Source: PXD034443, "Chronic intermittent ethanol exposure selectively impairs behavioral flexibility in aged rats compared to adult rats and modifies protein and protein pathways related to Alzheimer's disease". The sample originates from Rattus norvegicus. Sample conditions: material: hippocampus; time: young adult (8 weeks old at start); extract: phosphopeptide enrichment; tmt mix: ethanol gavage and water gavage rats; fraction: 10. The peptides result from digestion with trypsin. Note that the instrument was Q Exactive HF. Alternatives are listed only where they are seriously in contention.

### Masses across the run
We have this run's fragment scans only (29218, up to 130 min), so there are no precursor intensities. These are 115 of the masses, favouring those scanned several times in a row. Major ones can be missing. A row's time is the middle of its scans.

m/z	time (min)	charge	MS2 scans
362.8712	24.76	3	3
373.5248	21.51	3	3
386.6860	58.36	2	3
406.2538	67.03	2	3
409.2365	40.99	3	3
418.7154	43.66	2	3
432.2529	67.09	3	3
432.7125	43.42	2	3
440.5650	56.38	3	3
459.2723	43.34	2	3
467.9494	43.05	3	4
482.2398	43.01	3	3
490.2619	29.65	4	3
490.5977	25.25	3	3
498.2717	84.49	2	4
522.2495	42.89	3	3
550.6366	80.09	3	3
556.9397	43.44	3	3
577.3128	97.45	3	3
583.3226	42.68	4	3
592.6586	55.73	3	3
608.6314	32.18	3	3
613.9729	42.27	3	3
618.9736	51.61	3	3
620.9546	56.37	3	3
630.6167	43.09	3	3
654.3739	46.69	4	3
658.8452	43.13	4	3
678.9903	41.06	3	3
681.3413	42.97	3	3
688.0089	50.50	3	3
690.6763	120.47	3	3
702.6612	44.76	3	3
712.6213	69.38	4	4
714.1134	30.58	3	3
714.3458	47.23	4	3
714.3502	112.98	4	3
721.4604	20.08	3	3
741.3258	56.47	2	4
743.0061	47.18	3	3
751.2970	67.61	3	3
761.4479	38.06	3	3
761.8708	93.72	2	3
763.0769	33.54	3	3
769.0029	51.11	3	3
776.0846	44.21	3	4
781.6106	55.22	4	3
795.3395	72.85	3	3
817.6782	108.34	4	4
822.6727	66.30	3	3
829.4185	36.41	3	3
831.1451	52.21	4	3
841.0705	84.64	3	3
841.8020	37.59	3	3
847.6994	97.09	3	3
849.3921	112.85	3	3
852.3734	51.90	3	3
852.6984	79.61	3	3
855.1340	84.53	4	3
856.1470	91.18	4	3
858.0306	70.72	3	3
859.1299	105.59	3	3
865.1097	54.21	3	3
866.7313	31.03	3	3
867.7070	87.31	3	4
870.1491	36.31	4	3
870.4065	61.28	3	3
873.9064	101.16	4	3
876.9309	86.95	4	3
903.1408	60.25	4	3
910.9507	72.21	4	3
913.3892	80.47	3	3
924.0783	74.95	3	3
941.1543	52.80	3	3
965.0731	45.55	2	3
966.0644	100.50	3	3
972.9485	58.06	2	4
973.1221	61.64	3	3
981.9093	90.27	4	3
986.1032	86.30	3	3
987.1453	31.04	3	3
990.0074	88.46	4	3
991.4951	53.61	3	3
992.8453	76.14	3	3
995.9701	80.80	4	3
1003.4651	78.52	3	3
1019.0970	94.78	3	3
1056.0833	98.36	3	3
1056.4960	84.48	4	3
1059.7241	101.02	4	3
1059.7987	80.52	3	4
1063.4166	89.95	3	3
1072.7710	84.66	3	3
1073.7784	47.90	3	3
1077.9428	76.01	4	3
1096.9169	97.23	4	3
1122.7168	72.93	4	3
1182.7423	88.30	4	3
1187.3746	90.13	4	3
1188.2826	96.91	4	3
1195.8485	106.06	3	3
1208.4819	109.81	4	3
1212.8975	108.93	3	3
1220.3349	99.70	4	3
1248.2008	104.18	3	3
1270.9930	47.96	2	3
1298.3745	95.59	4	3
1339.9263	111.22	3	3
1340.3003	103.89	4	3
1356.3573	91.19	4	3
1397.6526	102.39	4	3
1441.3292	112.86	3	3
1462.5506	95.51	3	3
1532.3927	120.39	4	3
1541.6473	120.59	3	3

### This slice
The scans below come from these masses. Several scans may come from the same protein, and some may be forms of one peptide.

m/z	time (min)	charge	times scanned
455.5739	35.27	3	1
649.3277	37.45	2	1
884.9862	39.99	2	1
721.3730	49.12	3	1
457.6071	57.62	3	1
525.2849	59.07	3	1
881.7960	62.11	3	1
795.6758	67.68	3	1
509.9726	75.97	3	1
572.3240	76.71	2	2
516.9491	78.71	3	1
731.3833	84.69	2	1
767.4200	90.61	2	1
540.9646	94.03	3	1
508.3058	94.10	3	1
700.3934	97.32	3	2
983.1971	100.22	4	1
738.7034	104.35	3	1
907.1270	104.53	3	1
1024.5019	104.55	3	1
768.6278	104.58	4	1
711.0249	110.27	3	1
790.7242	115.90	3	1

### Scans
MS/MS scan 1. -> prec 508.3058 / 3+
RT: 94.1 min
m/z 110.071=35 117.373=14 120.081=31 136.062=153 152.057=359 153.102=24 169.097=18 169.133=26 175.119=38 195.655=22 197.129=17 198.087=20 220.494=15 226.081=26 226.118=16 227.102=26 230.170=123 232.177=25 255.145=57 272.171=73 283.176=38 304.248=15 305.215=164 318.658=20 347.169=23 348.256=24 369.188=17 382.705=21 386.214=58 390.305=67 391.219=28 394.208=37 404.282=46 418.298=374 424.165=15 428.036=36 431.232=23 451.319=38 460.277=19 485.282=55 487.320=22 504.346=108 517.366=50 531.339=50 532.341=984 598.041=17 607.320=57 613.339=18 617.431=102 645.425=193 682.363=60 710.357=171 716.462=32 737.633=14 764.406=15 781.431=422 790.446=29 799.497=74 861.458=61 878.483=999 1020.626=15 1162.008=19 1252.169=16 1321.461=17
Plausible peptides:
1. [+304.2071]-LNIPVS[-18.0106]QVNPR, 90%
Annotation: 169.10 (int. VS[-18.0106]), 169.13 (int. PV-CO), 175.12 (y(1)), 197.13 (int. PV), 198.09 (int. S[-18.0106]Q), 255.15 (y(2)-NH3), 272.17 (y(2)), 305.22 (tag ion), 369.19 (y(3)-NH3), 382.71 (y(7)-NH3++), 386.21 (y(3)), 390.31 (a(1)), 391.22 (y(7)++), 394.21 (int. PVS[-18.0106]Q), 418.30 (b(1)), 431.23 (y(8)-NH3++), 485.28 (y(4)), 504.35 (a(2)), 532.34 (b(2)), 607.32 (int. PVS[-18.0106]QVN), 613.34 (y(5)), 617.43 (a(3)), 645.43 (b(3)), 682.36 (y(6)), 764.41 (y(7)-NH3), 781.43 (y(7)), 861.46 (y(8)-NH3), 878.48 (y(8))

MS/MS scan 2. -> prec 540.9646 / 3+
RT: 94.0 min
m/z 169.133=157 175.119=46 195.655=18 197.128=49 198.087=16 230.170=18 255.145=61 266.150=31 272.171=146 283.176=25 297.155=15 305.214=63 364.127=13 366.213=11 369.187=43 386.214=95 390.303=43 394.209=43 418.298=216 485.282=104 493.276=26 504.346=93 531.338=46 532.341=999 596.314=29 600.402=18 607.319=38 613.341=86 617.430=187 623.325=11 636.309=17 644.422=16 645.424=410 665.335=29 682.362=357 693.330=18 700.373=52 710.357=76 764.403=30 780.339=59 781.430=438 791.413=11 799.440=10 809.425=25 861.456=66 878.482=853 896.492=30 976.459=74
Against scan 1, the neutral mass is about 97.98 Da heavier. The peaks in common include scan 1's b(1), b(2), b(3), y(1), y(2), y(3), y(4) and y(5). Moved by the same mass: that scan's y(6) to 780.34, y(8) to 976.46.
Plausible peptides:
1. [+304.2071]-LNIPVS[+79.9663]QVNPR, 99%
Annotation: 169.13 (int. PV-CO), 175.12 (y(1)), 197.13 (int. PV), 255.15 (y(2)-NH3), 272.17 (y(2)), 305.21 (tag ion), 364.13 (int. PVS[+79.9663]), 369.19 (y(3)-NH3), 386.21 (y(3)), 390.30 (a(1)), 418.30 (b(1)), 485.28 (y(4)), 504.35 (a(2)), 532.34 (b(2)), 596.31 (y(5)-NH3), 613.34 (y(5)), 617.43 (a(3)), 645.42 (b(3)), 682.36 (y(6)-H3PO4), 780.34 (y(6)), 781.43 (y(7)-H3PO4), 878.48 (y(8)-H3PO4), 976.46 (y(8))

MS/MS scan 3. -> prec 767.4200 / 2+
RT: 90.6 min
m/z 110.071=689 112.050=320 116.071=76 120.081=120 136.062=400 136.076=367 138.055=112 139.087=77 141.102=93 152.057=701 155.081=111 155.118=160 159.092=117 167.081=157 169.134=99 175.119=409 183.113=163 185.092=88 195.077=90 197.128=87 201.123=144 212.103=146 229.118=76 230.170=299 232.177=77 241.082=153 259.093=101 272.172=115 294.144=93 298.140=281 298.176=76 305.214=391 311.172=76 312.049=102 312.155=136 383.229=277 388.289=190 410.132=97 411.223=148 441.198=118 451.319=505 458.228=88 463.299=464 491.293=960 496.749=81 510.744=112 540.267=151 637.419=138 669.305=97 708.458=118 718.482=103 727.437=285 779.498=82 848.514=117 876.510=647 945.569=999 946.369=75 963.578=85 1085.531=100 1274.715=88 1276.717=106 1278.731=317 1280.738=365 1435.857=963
Plausible peptides:
1. [+304.2071]-WPS[+79.9663]AASVK[+304.2071], 99%
Annotation: 159.09 (immonium W), 305.21 (tag ion), 451.32 (y(1)), 463.30 (a(1)), 491.29 (b(1)), 637.42 (y(3)), 708.46 (y(4)), 779.50 (y(5)), 848.51 (y(6)-H3PO4), 945.57 (y(7)-H3PO4)

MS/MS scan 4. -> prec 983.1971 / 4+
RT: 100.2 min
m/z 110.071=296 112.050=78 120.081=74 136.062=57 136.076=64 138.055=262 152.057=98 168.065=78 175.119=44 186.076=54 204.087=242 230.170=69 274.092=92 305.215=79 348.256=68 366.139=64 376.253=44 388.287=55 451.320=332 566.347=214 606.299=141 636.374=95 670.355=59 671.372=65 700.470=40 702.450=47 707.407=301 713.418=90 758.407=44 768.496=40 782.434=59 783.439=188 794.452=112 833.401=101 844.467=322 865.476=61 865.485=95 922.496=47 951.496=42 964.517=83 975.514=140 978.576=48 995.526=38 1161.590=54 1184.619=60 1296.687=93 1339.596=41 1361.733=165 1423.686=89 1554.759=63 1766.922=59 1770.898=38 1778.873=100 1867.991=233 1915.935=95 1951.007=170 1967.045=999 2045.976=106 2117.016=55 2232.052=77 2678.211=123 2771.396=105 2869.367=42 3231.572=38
Plausible peptides:
1. [+304.2071]-MTVAHMWFDNQIHEADTTEDQSGTS[+79.9663]FDK[+304.2071], 65%
2. [+304.2071]-MTVAHMWFDNQIHEADTTEDQS[+79.9663]GTSFDK[+304.2071], 10%
Annotation, assuming the first: 110.07 (immonium H), 120.08 (immonium F), 305.22 (tag ion), 451.32 (y(1)), 566.35 (y(2)), 636.37 (b(3)), 707.41 (b(4)), 713.42 (y(3)), 782.43 (y(4)-H3PO4), 833.40 (b(11)++), 844.47 (b(5)), 975.51 (b(6)), 1161.59 (b(7)), 1423.69 (b(9)), 1778.87 (b(12)), 1915.94 (b(13))

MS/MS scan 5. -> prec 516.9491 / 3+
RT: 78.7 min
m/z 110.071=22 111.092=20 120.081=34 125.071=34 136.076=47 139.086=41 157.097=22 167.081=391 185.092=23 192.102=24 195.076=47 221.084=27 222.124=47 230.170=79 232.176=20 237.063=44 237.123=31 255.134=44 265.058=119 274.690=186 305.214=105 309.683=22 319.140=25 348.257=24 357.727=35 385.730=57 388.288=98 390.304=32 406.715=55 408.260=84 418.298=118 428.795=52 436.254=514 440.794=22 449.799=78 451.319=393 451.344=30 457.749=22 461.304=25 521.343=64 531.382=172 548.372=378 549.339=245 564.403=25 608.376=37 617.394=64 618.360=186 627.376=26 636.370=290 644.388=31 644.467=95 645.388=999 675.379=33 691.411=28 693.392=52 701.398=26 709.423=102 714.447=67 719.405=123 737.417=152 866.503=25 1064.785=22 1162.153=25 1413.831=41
Plausible peptides:
1. [+304.2071]-MISTPS[+79.9663]PK[+304.2071], 99%
Annotation: 237.06 (int. PS[+79.9663]-CO), 265.06 (int. PS[+79.9663]), 274.69 (y(2)++), 305.21 (tag ion), 357.73 (y(4)-H3PO4++), 406.72 (y(4)++), 408.26 (a(1)), 436.25 (b(1)), 451.32 (y(1)), 521.34 (a(2)), 548.37 (y(2)), 549.34 (b(2)), 608.38 (a(3)), 617.39 (y(3)-H3PO4), 618.36 (b(3)-H2O), 636.37 (b(3)), 709.42 (a(4)), 714.45 (y(4)-H3PO4), 719.41 (b(4)-H2O), 737.42 (b(4))

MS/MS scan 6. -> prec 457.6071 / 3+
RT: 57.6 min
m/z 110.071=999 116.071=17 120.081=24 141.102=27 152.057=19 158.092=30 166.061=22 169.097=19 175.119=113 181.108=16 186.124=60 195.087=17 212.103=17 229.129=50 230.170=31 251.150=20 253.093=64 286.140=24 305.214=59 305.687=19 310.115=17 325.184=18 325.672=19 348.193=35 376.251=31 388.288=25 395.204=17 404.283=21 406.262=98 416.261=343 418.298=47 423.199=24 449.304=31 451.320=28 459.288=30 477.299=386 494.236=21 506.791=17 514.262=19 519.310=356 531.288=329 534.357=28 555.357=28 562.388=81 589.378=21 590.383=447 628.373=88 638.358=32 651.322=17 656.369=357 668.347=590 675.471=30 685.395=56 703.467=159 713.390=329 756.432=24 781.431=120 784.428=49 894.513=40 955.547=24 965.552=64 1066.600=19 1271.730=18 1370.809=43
Plausible peptides:
1. [+304.2071]-TALIHDGLAR, 50%
2. [+304.2071]-TAIIHDGLAR, 50%
Annotation, assuming the first: 110.07 (immonium H), 158.09 (y(1)-NH3), 175.12 (y(1)), 229.13 (y(2)-NH3), 251.15 (int. IH), 253.09 (int. HD), 286.14 (int. DGL), 305.21 (tag ion), 310.12 (int. HDG), 325.67 (y(6)-H2O++), 406.26 (b(1)), 416.26 (y(4)), 423.20 (int. IHDG), 449.30 (a(2)), 459.29 (b(2)-H2O), 477.30 (b(2)), 506.79 (b(7)++), 514.26 (y(5)-NH3), 531.29 (y(5)), 562.39 (a(3)), 590.38 (b(3)), 651.32 (y(6)-NH3), 668.35 (y(6)), 675.47 (a(4)), 703.47 (b(4)), 781.43 (y(7)), 894.51 (y(8)), 955.55 (b(6)), 965.55 (y(9)), 1370.81 (precursor)

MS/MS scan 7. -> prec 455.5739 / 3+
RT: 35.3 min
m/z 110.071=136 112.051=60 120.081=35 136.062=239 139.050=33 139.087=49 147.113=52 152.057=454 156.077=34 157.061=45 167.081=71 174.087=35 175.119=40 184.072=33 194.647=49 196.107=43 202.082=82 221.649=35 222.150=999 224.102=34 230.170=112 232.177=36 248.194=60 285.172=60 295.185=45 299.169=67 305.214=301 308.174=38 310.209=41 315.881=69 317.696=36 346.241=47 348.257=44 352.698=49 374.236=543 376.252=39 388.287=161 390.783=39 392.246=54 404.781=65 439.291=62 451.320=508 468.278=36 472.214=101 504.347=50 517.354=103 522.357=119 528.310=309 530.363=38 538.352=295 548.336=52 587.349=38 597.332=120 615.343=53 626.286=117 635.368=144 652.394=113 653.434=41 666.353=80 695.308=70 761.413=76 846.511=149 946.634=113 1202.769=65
Plausible peptides:
1. [+304.2071]-S[+79.9663]PGSNSK[+304.2071], 99%
Annotation: 305.21 (tag ion), 317.70 (y(3)-H2O++), 451.32 (y(1)), 472.21 (b(1)), 528.31 (b(3)-H3PO4), 538.35 (y(2)), 615.34 (b(4)-H3PO4), 626.29 (b(3)), 635.37 (y(3)-NH3), 652.39 (y(3)), 695.31 (b(4)-H2O)

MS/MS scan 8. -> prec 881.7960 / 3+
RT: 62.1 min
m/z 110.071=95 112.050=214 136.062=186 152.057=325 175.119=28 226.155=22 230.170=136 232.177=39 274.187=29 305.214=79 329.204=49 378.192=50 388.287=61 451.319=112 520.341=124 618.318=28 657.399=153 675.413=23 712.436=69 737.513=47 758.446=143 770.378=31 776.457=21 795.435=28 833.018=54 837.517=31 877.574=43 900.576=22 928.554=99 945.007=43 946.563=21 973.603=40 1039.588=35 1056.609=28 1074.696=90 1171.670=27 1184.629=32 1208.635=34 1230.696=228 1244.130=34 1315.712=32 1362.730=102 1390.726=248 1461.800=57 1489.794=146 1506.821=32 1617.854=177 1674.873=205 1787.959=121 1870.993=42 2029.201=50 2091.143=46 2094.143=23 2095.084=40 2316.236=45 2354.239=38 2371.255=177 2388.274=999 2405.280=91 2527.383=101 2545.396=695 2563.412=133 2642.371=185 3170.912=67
Plausible peptides:
1. [+304.2071]-K[+304.2071]YNTDC[+57.0215]VQGLTHS[+79.9663]K[+304.2071], 99%
Annotation: 110.07 (immonium H), 305.21 (tag ion), 329.20 (y(3)-H3PO4++), 378.19 (y(3)++), 451.32 (y(1)), 520.34 (y(2)-H3PO4), 618.32 (y(2)), 657.40 (y(3)-H3PO4), 737.51 (b(1)), 758.45 (y(4)-H3PO4), 900.58 (b(2)), 928.55 (y(6)-H3PO4), 945.01 (b(11)++), 1056.61 (y(7)-H3PO4), 1230.70 (b(5)), 1315.71 (y(9)-H3PO4), 1362.73 (a(6)), 1390.73 (b(6)), 1461.80 (a(7)), 1489.79 (b(7)), 1617.85 (b(8)), 1674.87 (b(9)), 1787.96 (b(10)), 1870.99 (b(11)-H2O), 2095.08 (b(13)-H3PO4)

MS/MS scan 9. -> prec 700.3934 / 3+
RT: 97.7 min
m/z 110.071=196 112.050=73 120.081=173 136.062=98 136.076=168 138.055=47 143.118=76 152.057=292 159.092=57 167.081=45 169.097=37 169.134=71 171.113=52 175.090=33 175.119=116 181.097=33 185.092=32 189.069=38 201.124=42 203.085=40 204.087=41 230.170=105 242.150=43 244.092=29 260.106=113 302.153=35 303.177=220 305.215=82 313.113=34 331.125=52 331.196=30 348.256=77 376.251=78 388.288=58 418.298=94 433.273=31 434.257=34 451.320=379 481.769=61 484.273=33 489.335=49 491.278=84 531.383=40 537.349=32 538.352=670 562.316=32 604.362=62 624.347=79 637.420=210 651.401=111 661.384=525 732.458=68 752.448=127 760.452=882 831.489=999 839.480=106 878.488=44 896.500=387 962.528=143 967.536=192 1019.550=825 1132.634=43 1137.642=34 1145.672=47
Plausible peptides:
1. [+304.2071]-ADIGVAMGIAGSDVSK[+304.2071], 99%
Annotation: 143.12 (int. IG-CO), 171.11 (int. IG), 175.09 (int. AM-CO), 189.07 (int. MG), 203.09 (int. AM), 242.15 (int. GIA), 260.11 (int. AMG), 302.15 (int. VAM), 305.22 (tag ion), 331.13 (int. AGSD), 348.26 (a(1)), 376.25 (b(1)), 451.32 (y(1)), 484.27 (y(7)++), 491.28 (b(2)), 538.35 (y(2)), 604.36 (b(3)), 637.42 (y(3)), 661.38 (b(4)), 732.46 (a(5)), 752.45 (y(4)), 760.45 (b(5)), 831.49 (b(6)), 839.48 (y(5)), 878.49 (y(6)-H2O), 896.50 (y(6)), 962.53 (b(7)), 967.54 (y(7)), 1019.55 (b(8)), 1132.63 (b(9)), 1137.64 (y(9))

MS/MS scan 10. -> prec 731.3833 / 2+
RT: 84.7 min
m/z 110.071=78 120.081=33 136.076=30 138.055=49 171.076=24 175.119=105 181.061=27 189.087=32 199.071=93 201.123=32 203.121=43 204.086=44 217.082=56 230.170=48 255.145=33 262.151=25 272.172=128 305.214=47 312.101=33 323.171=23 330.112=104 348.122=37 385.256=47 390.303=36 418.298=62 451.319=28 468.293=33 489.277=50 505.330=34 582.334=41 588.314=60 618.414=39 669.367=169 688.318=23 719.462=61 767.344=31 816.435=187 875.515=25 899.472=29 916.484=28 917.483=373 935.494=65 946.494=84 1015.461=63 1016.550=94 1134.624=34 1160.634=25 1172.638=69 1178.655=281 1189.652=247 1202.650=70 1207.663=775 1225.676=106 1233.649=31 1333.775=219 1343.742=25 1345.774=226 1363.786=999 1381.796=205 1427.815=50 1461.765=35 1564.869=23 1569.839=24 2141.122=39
Plausible peptides:
1. [+304.2071]-LSLTSS[+79.9663]LNSR, 55%
2. [+304.2071]-LSLTS[+79.9663]SLNSR, 35%
Annotation, assuming the first: 175.12 (y(1)), 262.15 (y(2)), 305.21 (tag ion), 323.17 (y(6)-H3PO4++), 390.30 (a(1)), 418.30 (b(1)), 489.28 (y(4)), 505.33 (b(2)), 618.41 (b(3)), 719.46 (b(4)), 875.52 (b(6)-H3PO4), 946.49 (y(9)-H3PO4), 1461.77 (precursor)

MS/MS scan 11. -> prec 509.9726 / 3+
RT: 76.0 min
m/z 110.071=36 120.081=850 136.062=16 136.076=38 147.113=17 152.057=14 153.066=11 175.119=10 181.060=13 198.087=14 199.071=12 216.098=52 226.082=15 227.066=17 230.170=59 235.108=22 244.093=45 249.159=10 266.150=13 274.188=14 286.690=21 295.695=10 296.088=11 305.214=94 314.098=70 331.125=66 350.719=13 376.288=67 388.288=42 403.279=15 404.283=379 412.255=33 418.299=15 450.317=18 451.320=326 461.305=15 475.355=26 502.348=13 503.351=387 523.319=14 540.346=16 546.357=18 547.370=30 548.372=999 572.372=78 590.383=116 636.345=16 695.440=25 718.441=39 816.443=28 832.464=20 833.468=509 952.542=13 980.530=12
Plausible peptides:
1. [+304.2071]-VVSQDFPK[+304.2071], 99%
Annotation: 120.08 (immonium F), 198.09 (int. SQ-H2O), 216.10 (int. SQ), 244.09 (int. QD), 305.21 (tag ion), 331.13 (int. SQD), 376.29 (a(1)), 404.28 (b(1)), 451.32 (y(1)), 475.36 (a(2)), 503.35 (b(2)), 548.37 (y(2)), 572.37 (b(3)-H2O), 590.38 (b(3)), 695.44 (y(3)), 718.44 (b(4)), 816.44 (b(5)-NH3), 833.47 (b(5)), 952.54 (a(6)), 980.53 (b(6))

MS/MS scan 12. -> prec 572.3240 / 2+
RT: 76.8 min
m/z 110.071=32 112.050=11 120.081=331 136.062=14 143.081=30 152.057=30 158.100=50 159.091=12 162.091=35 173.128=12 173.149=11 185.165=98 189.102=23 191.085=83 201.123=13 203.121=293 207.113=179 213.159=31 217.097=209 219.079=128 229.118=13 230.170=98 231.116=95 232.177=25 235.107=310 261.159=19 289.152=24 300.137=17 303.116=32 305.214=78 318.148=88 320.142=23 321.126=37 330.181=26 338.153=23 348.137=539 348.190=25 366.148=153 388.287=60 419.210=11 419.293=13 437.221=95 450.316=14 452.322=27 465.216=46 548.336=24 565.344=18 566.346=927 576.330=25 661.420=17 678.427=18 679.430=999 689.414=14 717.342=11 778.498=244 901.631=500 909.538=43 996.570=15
Plausible peptides:
1. FSMVIDK[+304.2071], 98%
Annotation: 120.08 (immonium F), 185.17 (int. VI-CO), 191.09 (int. SM-CO), 201.12 (int. ID-CO), 203.12 (int. MV-CO), 207.11 (a(2)), 213.16 (int. VI), 217.10 (b(2)-H2O), 219.08 (int. SM), 229.12 (int. ID), 231.12 (int. MV), 235.11 (b(2)), 300.14 (int. SMV-H2O), 305.21 (tag ion), 318.15 (int. SMV), 338.15 (a(3)), 348.14 (b(3)-H2O), 366.15 (b(3)), 437.22 (a(4)), 465.22 (b(4)), 548.34 (y(2)-H2O), 566.35 (y(2)), 661.42 (y(3)-H2O), 679.43 (y(3)), 778.50 (y(4)), 909.54 (y(5)), 996.57 (y(6))

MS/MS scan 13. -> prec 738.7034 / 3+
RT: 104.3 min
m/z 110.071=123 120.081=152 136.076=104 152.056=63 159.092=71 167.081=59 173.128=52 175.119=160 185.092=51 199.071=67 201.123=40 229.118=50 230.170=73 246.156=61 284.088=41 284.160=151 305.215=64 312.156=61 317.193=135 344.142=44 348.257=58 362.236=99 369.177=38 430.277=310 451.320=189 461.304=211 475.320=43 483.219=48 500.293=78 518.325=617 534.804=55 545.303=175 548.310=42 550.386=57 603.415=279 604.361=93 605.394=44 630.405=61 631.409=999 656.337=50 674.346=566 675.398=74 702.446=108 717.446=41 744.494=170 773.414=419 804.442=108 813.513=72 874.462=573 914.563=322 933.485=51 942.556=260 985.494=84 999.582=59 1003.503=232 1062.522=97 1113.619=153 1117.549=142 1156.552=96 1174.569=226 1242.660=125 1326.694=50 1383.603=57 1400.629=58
Plausible peptides:
1. [+304.2071]-GVGIIS[+79.9663]EGNETVEDIAAR, 99%
Annotation: 173.13 (int. TV-CO), 175.12 (y(1)), 201.12 (int. TV), 229.12 (int. VE), 246.16 (y(2)), 305.22 (tag ion), 317.19 (y(3)), 344.14 (int. VED), 362.24 (b(1)), 430.28 (y(4)), 461.30 (b(2)), 518.33 (b(3)), 545.30 (y(5)), 603.42 (a(4)), 631.41 (b(4)), 656.34 (y(6)-H2O), 674.35 (y(6)), 744.49 (b(5)), 773.41 (y(7)), 813.51 (b(6)-H3PO4), 874.46 (y(8)), 942.56 (b(7)-H3PO4), 985.49 (y(9)-H2O), 999.58 (b(8)-H3PO4), 1003.50 (y(9)), 1113.62 (b(9)-H3PO4), 1117.55 (y(10)), 1156.55 (y(11)-H2O), 1174.57 (y(11)), 1242.66 (b(10)-H3PO4)

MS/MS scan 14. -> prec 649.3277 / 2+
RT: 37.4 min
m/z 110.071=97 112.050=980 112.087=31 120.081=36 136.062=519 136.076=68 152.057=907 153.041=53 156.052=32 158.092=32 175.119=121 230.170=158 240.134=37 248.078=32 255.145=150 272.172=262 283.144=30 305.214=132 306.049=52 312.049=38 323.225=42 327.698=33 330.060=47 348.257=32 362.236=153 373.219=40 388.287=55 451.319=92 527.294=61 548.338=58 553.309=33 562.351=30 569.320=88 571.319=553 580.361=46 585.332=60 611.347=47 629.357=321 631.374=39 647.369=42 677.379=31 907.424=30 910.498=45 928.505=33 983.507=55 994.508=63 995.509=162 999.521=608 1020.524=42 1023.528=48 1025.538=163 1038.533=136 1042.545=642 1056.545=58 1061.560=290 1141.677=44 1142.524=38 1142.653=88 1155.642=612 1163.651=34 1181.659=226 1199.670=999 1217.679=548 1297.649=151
Plausible peptides:
1. [+304.2071]-GPTS[+79.9663]PTTPR, 90%
2. [+304.2071]-GPT[+79.9663]SPTTPR, 5%
Annotation, assuming the first: 112.09 (immonium R-NH3), 158.09 (y(1)-NH3), 175.12 (y(1)), 255.15 (y(2)-NH3), 272.17 (y(2)), 305.21 (tag ion), 362.24 (b(1)), 373.22 (y(3)), 553.31 (y(5)-H2O), 571.32 (y(5)), 629.36 (b(4)-H3PO4), 907.42 (b(6)-H2O), 928.51 (b(7)-H3PO4), 1297.65 (precursor)

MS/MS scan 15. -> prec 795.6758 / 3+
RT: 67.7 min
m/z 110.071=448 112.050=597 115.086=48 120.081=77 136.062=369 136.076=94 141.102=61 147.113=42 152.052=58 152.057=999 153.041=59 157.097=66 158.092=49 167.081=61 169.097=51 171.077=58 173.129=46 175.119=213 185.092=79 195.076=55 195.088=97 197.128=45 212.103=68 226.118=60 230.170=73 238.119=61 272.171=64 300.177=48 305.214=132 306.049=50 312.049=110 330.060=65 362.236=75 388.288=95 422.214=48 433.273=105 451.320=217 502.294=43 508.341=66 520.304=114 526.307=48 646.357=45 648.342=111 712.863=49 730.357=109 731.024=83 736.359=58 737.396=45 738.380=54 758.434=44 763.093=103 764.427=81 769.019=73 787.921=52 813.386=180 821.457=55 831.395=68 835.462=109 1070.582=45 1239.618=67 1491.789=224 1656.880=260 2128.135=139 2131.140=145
Plausible peptides:
1. [+304.2071]-QSPFATSSEHSS[+79.9663]ENGS[+79.9663]LR, 15%
2. [+304.2071]-QSPFATSS[+79.9663]EHSS[+79.9663]ENGSLR, 10%
3. [+304.2071]-QSPFATSS[+79.9663]EHS[+79.9663]SENGSLR, 10%
4. [+304.2071]-QSPFATSSEHS[+79.9663]S[+79.9663]ENGSLR, 10%
Annotation, assuming the first: 110.07 (immonium H), 120.08 (immonium F), 158.09 (y(1)-NH3), 175.12 (y(1)), 305.21 (tag ion), 433.27 (b(1)), 502.29 (b(2)-H2O), 520.30 (b(2)), 764.43 (b(4)), 831.40 (b(13)-H3PO4++), 835.46 (b(5)), 1239.62 (b(9))

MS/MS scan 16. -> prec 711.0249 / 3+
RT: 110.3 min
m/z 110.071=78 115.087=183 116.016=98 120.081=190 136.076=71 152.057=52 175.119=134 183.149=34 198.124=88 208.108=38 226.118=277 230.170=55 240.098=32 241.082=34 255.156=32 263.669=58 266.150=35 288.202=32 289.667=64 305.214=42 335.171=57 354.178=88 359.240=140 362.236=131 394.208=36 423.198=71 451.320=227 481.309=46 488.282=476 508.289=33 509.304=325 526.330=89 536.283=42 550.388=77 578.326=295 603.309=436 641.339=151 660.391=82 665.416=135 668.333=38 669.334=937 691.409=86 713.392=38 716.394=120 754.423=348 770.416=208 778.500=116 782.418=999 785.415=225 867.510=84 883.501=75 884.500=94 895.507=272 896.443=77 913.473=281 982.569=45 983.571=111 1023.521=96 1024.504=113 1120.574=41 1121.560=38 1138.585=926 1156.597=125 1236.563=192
Plausible peptides:
1. [+304.2071]-GFC[+57.0215]LIPQQS[+79.9663]IN[+0.9840]EAIR, 90%
Annotation: 120.08 (immonium F), 175.12 (y(1)), 198.12 (int. PQ-CO), 226.12 (int. PQ), 288.20 (y(2)), 305.21 (tag ion), 354.18 (int. PQQ), 359.24 (y(3)), 362.24 (b(1)), 481.31 (a(2)), 488.28 (y(4)), 509.30 (b(2)), 603.31 (y(5)), 641.34 (a(3)), 669.33 (b(3)), 716.39 (y(6)), 754.42 (a(4)), 782.42 (b(4)), 785.42 (y(7)-H3PO4), 867.51 (a(5)), 895.51 (b(5)), 913.47 (y(8)-H3PO4), 1138.59 (y(10)-H3PO4), 1236.56 (y(10))

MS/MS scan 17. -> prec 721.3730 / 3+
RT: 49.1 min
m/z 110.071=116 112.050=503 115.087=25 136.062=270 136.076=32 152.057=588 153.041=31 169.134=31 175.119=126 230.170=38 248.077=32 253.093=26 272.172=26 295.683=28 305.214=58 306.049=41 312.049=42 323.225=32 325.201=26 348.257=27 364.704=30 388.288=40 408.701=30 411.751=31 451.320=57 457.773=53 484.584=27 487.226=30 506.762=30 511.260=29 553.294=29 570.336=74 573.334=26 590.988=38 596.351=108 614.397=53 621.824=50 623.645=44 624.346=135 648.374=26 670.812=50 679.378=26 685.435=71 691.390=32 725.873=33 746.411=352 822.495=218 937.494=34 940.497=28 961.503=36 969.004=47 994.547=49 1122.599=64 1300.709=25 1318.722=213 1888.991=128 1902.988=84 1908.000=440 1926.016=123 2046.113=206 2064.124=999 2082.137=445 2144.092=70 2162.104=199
Plausible peptides:
1. [+304.2071]-ERSS[+79.9663]PVQGDHAVLGAVR, 95%
2. [+304.2071]-ERS[+79.9663]SPVQGDHAVLGAVR, 5%
Annotation, assuming the first: 110.07 (immonium H), 175.12 (y(1)), 295.68 (b(2)++), 305.21 (tag ion), 411.75 (y(8)++), 553.29 (y(11)-NH3++), 573.33 (b(2)-NH3), 614.40 (y(6)), 621.82 (b(9)-H3PO4++), 670.81 (b(9)++), 685.44 (y(7)), 725.87 (b(11)-H3PO4++), 746.41 (b(4)-H3PO4), 822.50 (y(8)), 994.55 (y(10)), 1122.60 (y(11)), 1300.71 (y(13)-H2O), 1318.72 (y(13)), 2162.10 (precursor)

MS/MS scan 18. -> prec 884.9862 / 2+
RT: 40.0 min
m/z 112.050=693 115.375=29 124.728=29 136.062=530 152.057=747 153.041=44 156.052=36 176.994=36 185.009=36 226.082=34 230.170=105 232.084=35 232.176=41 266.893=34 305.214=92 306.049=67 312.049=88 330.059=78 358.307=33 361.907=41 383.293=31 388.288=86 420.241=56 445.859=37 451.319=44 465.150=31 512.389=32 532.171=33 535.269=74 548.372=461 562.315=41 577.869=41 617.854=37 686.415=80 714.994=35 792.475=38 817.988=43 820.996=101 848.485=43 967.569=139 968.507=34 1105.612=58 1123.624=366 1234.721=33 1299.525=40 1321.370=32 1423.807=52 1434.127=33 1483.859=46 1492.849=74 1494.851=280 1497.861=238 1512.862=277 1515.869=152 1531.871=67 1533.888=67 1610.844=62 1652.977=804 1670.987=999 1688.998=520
Plausible peptides:
1. [+304.2071]-DDK[+304.2071]SS[+79.9663]PK[+304.2071], 85%
Annotation: 305.21 (tag ion), 420.24 (b(1)), 451.32 (y(1)), 535.27 (b(2)), 548.37 (y(2)), 562.32 (b(5)-H3PO4++), 617.85 (y(5)++), 967.57 (b(3)), 1123.62 (b(5)-H3PO4)

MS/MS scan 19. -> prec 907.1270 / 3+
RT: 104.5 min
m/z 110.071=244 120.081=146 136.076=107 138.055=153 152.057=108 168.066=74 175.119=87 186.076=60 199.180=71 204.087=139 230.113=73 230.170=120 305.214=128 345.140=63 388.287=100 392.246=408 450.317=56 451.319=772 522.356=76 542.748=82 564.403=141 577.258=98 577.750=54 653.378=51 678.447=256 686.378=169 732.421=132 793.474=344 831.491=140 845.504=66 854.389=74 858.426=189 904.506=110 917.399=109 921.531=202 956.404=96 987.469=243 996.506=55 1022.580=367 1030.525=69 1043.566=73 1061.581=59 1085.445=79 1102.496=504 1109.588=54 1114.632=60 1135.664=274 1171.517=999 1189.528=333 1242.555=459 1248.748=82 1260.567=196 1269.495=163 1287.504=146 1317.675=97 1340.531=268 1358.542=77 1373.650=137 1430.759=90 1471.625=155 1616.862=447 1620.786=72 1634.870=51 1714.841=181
Plausible peptides:
1. [+304.2071]-SPS[+79.9663]QGDEDSALILTQDNLK[+304.2071], 95%
Annotation: 230.11 (int. TQ), 305.21 (tag ion), 345.14 (int. TQD), 392.25 (b(1)), 451.32 (y(1)), 564.40 (y(2)), 678.45 (y(3)), 686.38 (b(4)-H3PO4), 793.47 (y(4)), 858.43 (b(6)-H3PO4), 904.51 (y(5)-NH3), 921.53 (y(5)), 956.40 (b(6)), 987.47 (b(7)-H3PO4), 1022.58 (y(6)), 1085.45 (b(7)), 1102.50 (b(8)-H3PO4), 1135.66 (y(7)), 1189.53 (b(9)-H3PO4), 1248.75 (y(8)), 1260.57 (b(10)-H3PO4), 1269.50 (b(9)-H2O), 1287.50 (b(9)), 1340.53 (b(10)-H2O), 1358.54 (b(10)), 1373.65 (b(11)-H3PO4), 1471.63 (b(11))

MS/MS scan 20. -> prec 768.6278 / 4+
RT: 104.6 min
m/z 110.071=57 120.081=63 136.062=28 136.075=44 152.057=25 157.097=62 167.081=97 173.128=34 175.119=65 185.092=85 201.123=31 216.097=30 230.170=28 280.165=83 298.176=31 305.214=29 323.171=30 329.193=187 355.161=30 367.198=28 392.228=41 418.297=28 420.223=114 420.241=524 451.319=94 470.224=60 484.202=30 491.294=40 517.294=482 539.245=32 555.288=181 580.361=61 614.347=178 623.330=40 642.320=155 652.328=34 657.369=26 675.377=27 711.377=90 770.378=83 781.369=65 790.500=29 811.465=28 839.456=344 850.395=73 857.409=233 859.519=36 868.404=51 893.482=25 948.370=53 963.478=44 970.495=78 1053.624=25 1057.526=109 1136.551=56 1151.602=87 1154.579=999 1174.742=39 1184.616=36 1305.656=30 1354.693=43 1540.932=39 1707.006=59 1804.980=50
Plausible peptides:
1. [+304.2071]-DPPPQPS[+79.9663]LGDSLESIPSLSQSPEPGR, 60%
2. [+304.2071]-DPPPQPSLGDS[+79.9663]LESIPSLSQSPEPGR, 35%
Annotation, assuming the first: 157.10 (int. PS-CO), 167.08 (int. PS-H2O), 173.13 (int. SL-CO), 175.12 (y(1)), 185.09 (int. PS), 201.12 (int. SL), 216.10 (int. SQ), 280.17 (int. SIP-H2O), 298.18 (int. SIP), 305.21 (tag ion), 323.17 (int. PPQ), 329.19 (y(3)), 420.22 (int. PPPQ), 420.24 (b(1)), 517.29 (b(2)), 555.29 (y(5)), 614.35 (b(3)), 642.32 (y(6)), 770.38 (y(7)), 811.47 (a(5)), 839.46 (b(5)), 857.41 (y(8)), 970.50 (y(9)), 1057.53 (y(10)), 1154.58 (y(11)), 1354.69 (y(13))

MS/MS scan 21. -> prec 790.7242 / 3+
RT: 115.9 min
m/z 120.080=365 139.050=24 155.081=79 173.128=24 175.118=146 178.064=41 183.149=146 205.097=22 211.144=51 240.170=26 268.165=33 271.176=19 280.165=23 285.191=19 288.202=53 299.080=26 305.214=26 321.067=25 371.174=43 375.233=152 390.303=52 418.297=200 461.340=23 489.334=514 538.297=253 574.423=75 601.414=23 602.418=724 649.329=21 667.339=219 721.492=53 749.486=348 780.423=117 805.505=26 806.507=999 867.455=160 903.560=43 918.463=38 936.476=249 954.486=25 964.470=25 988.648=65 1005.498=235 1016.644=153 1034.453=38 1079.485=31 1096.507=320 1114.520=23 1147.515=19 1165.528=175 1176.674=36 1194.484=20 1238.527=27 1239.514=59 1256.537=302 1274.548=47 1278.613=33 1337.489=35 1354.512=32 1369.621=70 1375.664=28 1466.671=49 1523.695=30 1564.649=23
Plausible peptides:
1. [+304.2071]-LAIFGPLC[+57.0215]C[+57.0215]S[+79.9663]SLEYSIR, 95%
Annotation: 120.08 (immonium F), 155.08 (int. GP), 175.12 (y(1)), 183.15 (int. PL-CO), 205.10 (int. FG), 211.14 (int. PL), 268.17 (int. GPL), 271.18 (y(2)-NH3), 288.20 (y(2)), 305.21 (tag ion), 321.07 (int. C[+57.0215]C[+57.0215]), 371.17 (int. PLC[+57.0215]), 375.23 (y(3)), 390.30 (a(1)), 418.30 (b(1)), 461.34 (a(2)), 489.33 (b(2)), 538.30 (y(4)), 574.42 (a(3)), 602.42 (b(3)), 649.33 (y(5)-H2O), 667.34 (y(5)), 721.49 (a(4)), 749.49 (b(4)), 780.42 (y(6)), 806.51 (b(5)), 867.46 (y(7)), 903.56 (b(6)), 936.48 (y(8)-H3PO4), 988.65 (a(7)), 1016.64 (b(7)), 1034.45 (y(8)), 1096.51 (y(9)-H3PO4), 1176.67 (b(8)), 1194.48 (y(9)), 1256.54 (y(10)-H3PO4), 1337.49 (y(10)-NH3), 1354.51 (y(10)), 1369.62 (y(11)-H3PO4), 1466.67 (y(12)-H3PO4), 1523.70 (y(13)-H3PO4), 1564.65 (y(12))

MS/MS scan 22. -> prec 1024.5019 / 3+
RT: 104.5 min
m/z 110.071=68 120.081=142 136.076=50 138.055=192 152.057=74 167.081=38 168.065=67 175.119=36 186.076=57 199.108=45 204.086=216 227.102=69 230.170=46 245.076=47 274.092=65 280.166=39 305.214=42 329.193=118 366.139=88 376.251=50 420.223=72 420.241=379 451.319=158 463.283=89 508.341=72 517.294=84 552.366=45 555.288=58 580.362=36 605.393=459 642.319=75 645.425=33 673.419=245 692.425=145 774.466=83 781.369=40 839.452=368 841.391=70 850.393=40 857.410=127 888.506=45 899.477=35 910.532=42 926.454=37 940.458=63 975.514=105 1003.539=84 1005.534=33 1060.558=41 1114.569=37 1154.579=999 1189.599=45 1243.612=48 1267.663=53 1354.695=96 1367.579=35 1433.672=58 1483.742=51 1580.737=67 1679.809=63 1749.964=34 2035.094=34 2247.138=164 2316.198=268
Plausible peptides:
1. [+304.2071]-DPPPQPS[+79.9663]LGDSLESIPSLSQSPEPGR, 75%
2. [+304.2071]-DPPPQPSLGDS[+79.9663]LESIPSLSQSPEPGR, 25%
Annotation, assuming the first: 175.12 (y(1)), 305.21 (tag ion), 329.19 (y(3)), 420.22 (int. PPPQ), 420.24 (b(1)), 517.29 (b(2)), 555.29 (y(5)), 642.32 (y(6)), 839.45 (b(5)), 857.41 (y(8)), 1005.53 (b(7)-H3PO4), 1154.58 (y(11)), 1267.66 (y(12)), 1354.70 (y(13)), 1483.74 (y(14))

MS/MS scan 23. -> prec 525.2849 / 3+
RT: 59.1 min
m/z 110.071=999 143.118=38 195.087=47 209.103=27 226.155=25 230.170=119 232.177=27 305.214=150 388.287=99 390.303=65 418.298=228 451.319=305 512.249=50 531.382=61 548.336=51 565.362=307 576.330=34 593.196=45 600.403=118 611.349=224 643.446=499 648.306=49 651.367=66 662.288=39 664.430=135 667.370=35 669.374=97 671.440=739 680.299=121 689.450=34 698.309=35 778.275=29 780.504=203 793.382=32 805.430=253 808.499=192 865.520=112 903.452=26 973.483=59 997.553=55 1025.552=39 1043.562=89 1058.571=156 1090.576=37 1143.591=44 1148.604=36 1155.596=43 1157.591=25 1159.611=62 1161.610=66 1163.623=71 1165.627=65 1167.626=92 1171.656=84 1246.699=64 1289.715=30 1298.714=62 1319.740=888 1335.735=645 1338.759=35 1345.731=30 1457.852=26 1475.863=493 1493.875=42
Plausible peptides:
1. [+304.2071]-IIS[+79.9663]AHGC[+57.0215]K[+304.2071], 99%
Annotation: 110.07 (immonium H), 305.21 (tag ion), 390.30 (a(1)), 418.30 (b(1)), 451.32 (y(1)), 531.38 (b(2)), 600.40 (b(3)-H3PO4), 611.35 (y(2)), 671.44 (b(4)-H3PO4), 805.43 (y(4)), 808.50 (b(5)-H3PO4), 865.52 (b(6)-H3PO4), 1025.55 (b(7)-H3PO4), 1058.57 (y(7)-H3PO4)

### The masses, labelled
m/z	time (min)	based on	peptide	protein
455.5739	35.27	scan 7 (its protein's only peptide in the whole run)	[+304.2071]-S[+79.9663]PGSNSK[+304.2071]	Gtf2i (rests on one peptide)
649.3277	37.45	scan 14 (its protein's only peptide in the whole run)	[+304.2071]-GPTS[+79.9663]PTTPR (site uncertain)	Npdc1 (rests on one peptide)
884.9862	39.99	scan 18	[+304.2071]-DDK[+304.2071]SS[+79.9663]PK[+304.2071]	Atp1a3
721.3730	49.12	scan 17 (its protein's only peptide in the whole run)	[+304.2071]-ERSS[+79.9663]PVQGDHAVLGAVR (site uncertain)	Fam117a (rests on one peptide)
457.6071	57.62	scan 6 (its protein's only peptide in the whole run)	[+304.2071]-TALIHDGLAR (I or L uncertain)	Rps12 (rests on one peptide)
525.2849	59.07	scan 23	[+304.2071]-IIS[+79.9663]AHGC[+57.0215]K[+304.2071]	Atp1a3
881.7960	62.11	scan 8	[+304.2071]-K[+304.2071]YNTDC[+57.0215]VQGLTHS[+79.9663]K[+304.2071]	Atp1a3
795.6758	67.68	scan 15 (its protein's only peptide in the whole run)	[+304.2071]-QSPFATSSEHSS[+79.9663]ENGS[+79.9663]LR (only a guess)	Bcl11b, if the peptide is right (rests on one peptide)
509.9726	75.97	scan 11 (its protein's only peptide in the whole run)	[+304.2071]-VVSQDFPK[+304.2071]	Gria1 (rests on one peptide)
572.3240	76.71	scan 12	FSMVIDK[+304.2071]	Prdx5
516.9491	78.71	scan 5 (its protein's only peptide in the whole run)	[+304.2071]-MISTPS[+79.9663]PK[+304.2071]	Ncbp3 (rests on one peptide)
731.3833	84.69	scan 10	[+304.2071]-LSLTSS[+79.9663]LNSR (site uncertain)	Rasgrf2
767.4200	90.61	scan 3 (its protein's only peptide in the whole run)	[+304.2071]-WPS[+79.9663]AASVK[+304.2071]	Rasip1 (rests on one peptide)
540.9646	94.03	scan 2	[+304.2071]-LNIPVS[+79.9663]QVNPR	Atp1a3 (or a close relative)
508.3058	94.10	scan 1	[+304.2071]-LNIPVS[-18.0106]QVNPR	Atp1a3 (or a close relative)
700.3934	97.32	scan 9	[+304.2071]-ADIGVAMGIAGSDVSK[+304.2071]	Atp1a3
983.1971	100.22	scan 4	[+304.2071]-MTVAHMWFDNQIHEADTTEDQSGTS[+79.9663]FDK[+304.2071] (uncertain)	Atp1a3, if the peptide is right
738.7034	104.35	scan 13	[+304.2071]-GVGIIS[+79.9663]EGNETVEDIAAR	Atp1a3 (or a close relative)
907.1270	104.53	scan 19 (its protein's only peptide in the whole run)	[+304.2071]-SPS[+79.9663]QGDEDSALILTQDNLK[+304.2071]	Mtmr7 (rests on one peptide)
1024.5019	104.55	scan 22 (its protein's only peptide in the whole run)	[+304.2071]-DPPPQPS[+79.9663]LGDSLESIPSLSQSPEPGR (site uncertain)	Rtn2 (rests on one peptide)
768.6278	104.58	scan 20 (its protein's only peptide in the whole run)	[+304.2071]-DPPPQPS[+79.9663]LGDSLESIPSLSQSPEPGR (site uncertain)	Rtn2 (rests on one peptide)
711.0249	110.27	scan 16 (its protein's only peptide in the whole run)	[+304.2071]-GFC[+57.0215]LIPQQS[+79.9663]IN[+0.9840]EAIR	Gria1 (rests on one peptide)
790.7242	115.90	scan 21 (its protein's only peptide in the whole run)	[+304.2071]-LAIFGPLC[+57.0215]C[+57.0215]S[+79.9663]SLEYSIR	Unc5c (rests on one peptide)

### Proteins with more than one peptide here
- Scans 1, 2, 8, 9, 13, 18 and 23: 6 peptides of Sodium/potassium-transporting ATPase subunit alpha-3 (Atp1a3, P06687). These scans cover residues 6-12, 44-57, 195-202, 620-648 and 718-733 of its 1013 residues. 2 of the peptides could also come from a close relative. Scan 4 may belong here too.
- Scans 11 and 16: 2 peptides of Glutamate receptor 1 (Gria1, P19490). These scans cover residues 841-855 and 879-886 of its 907 residues.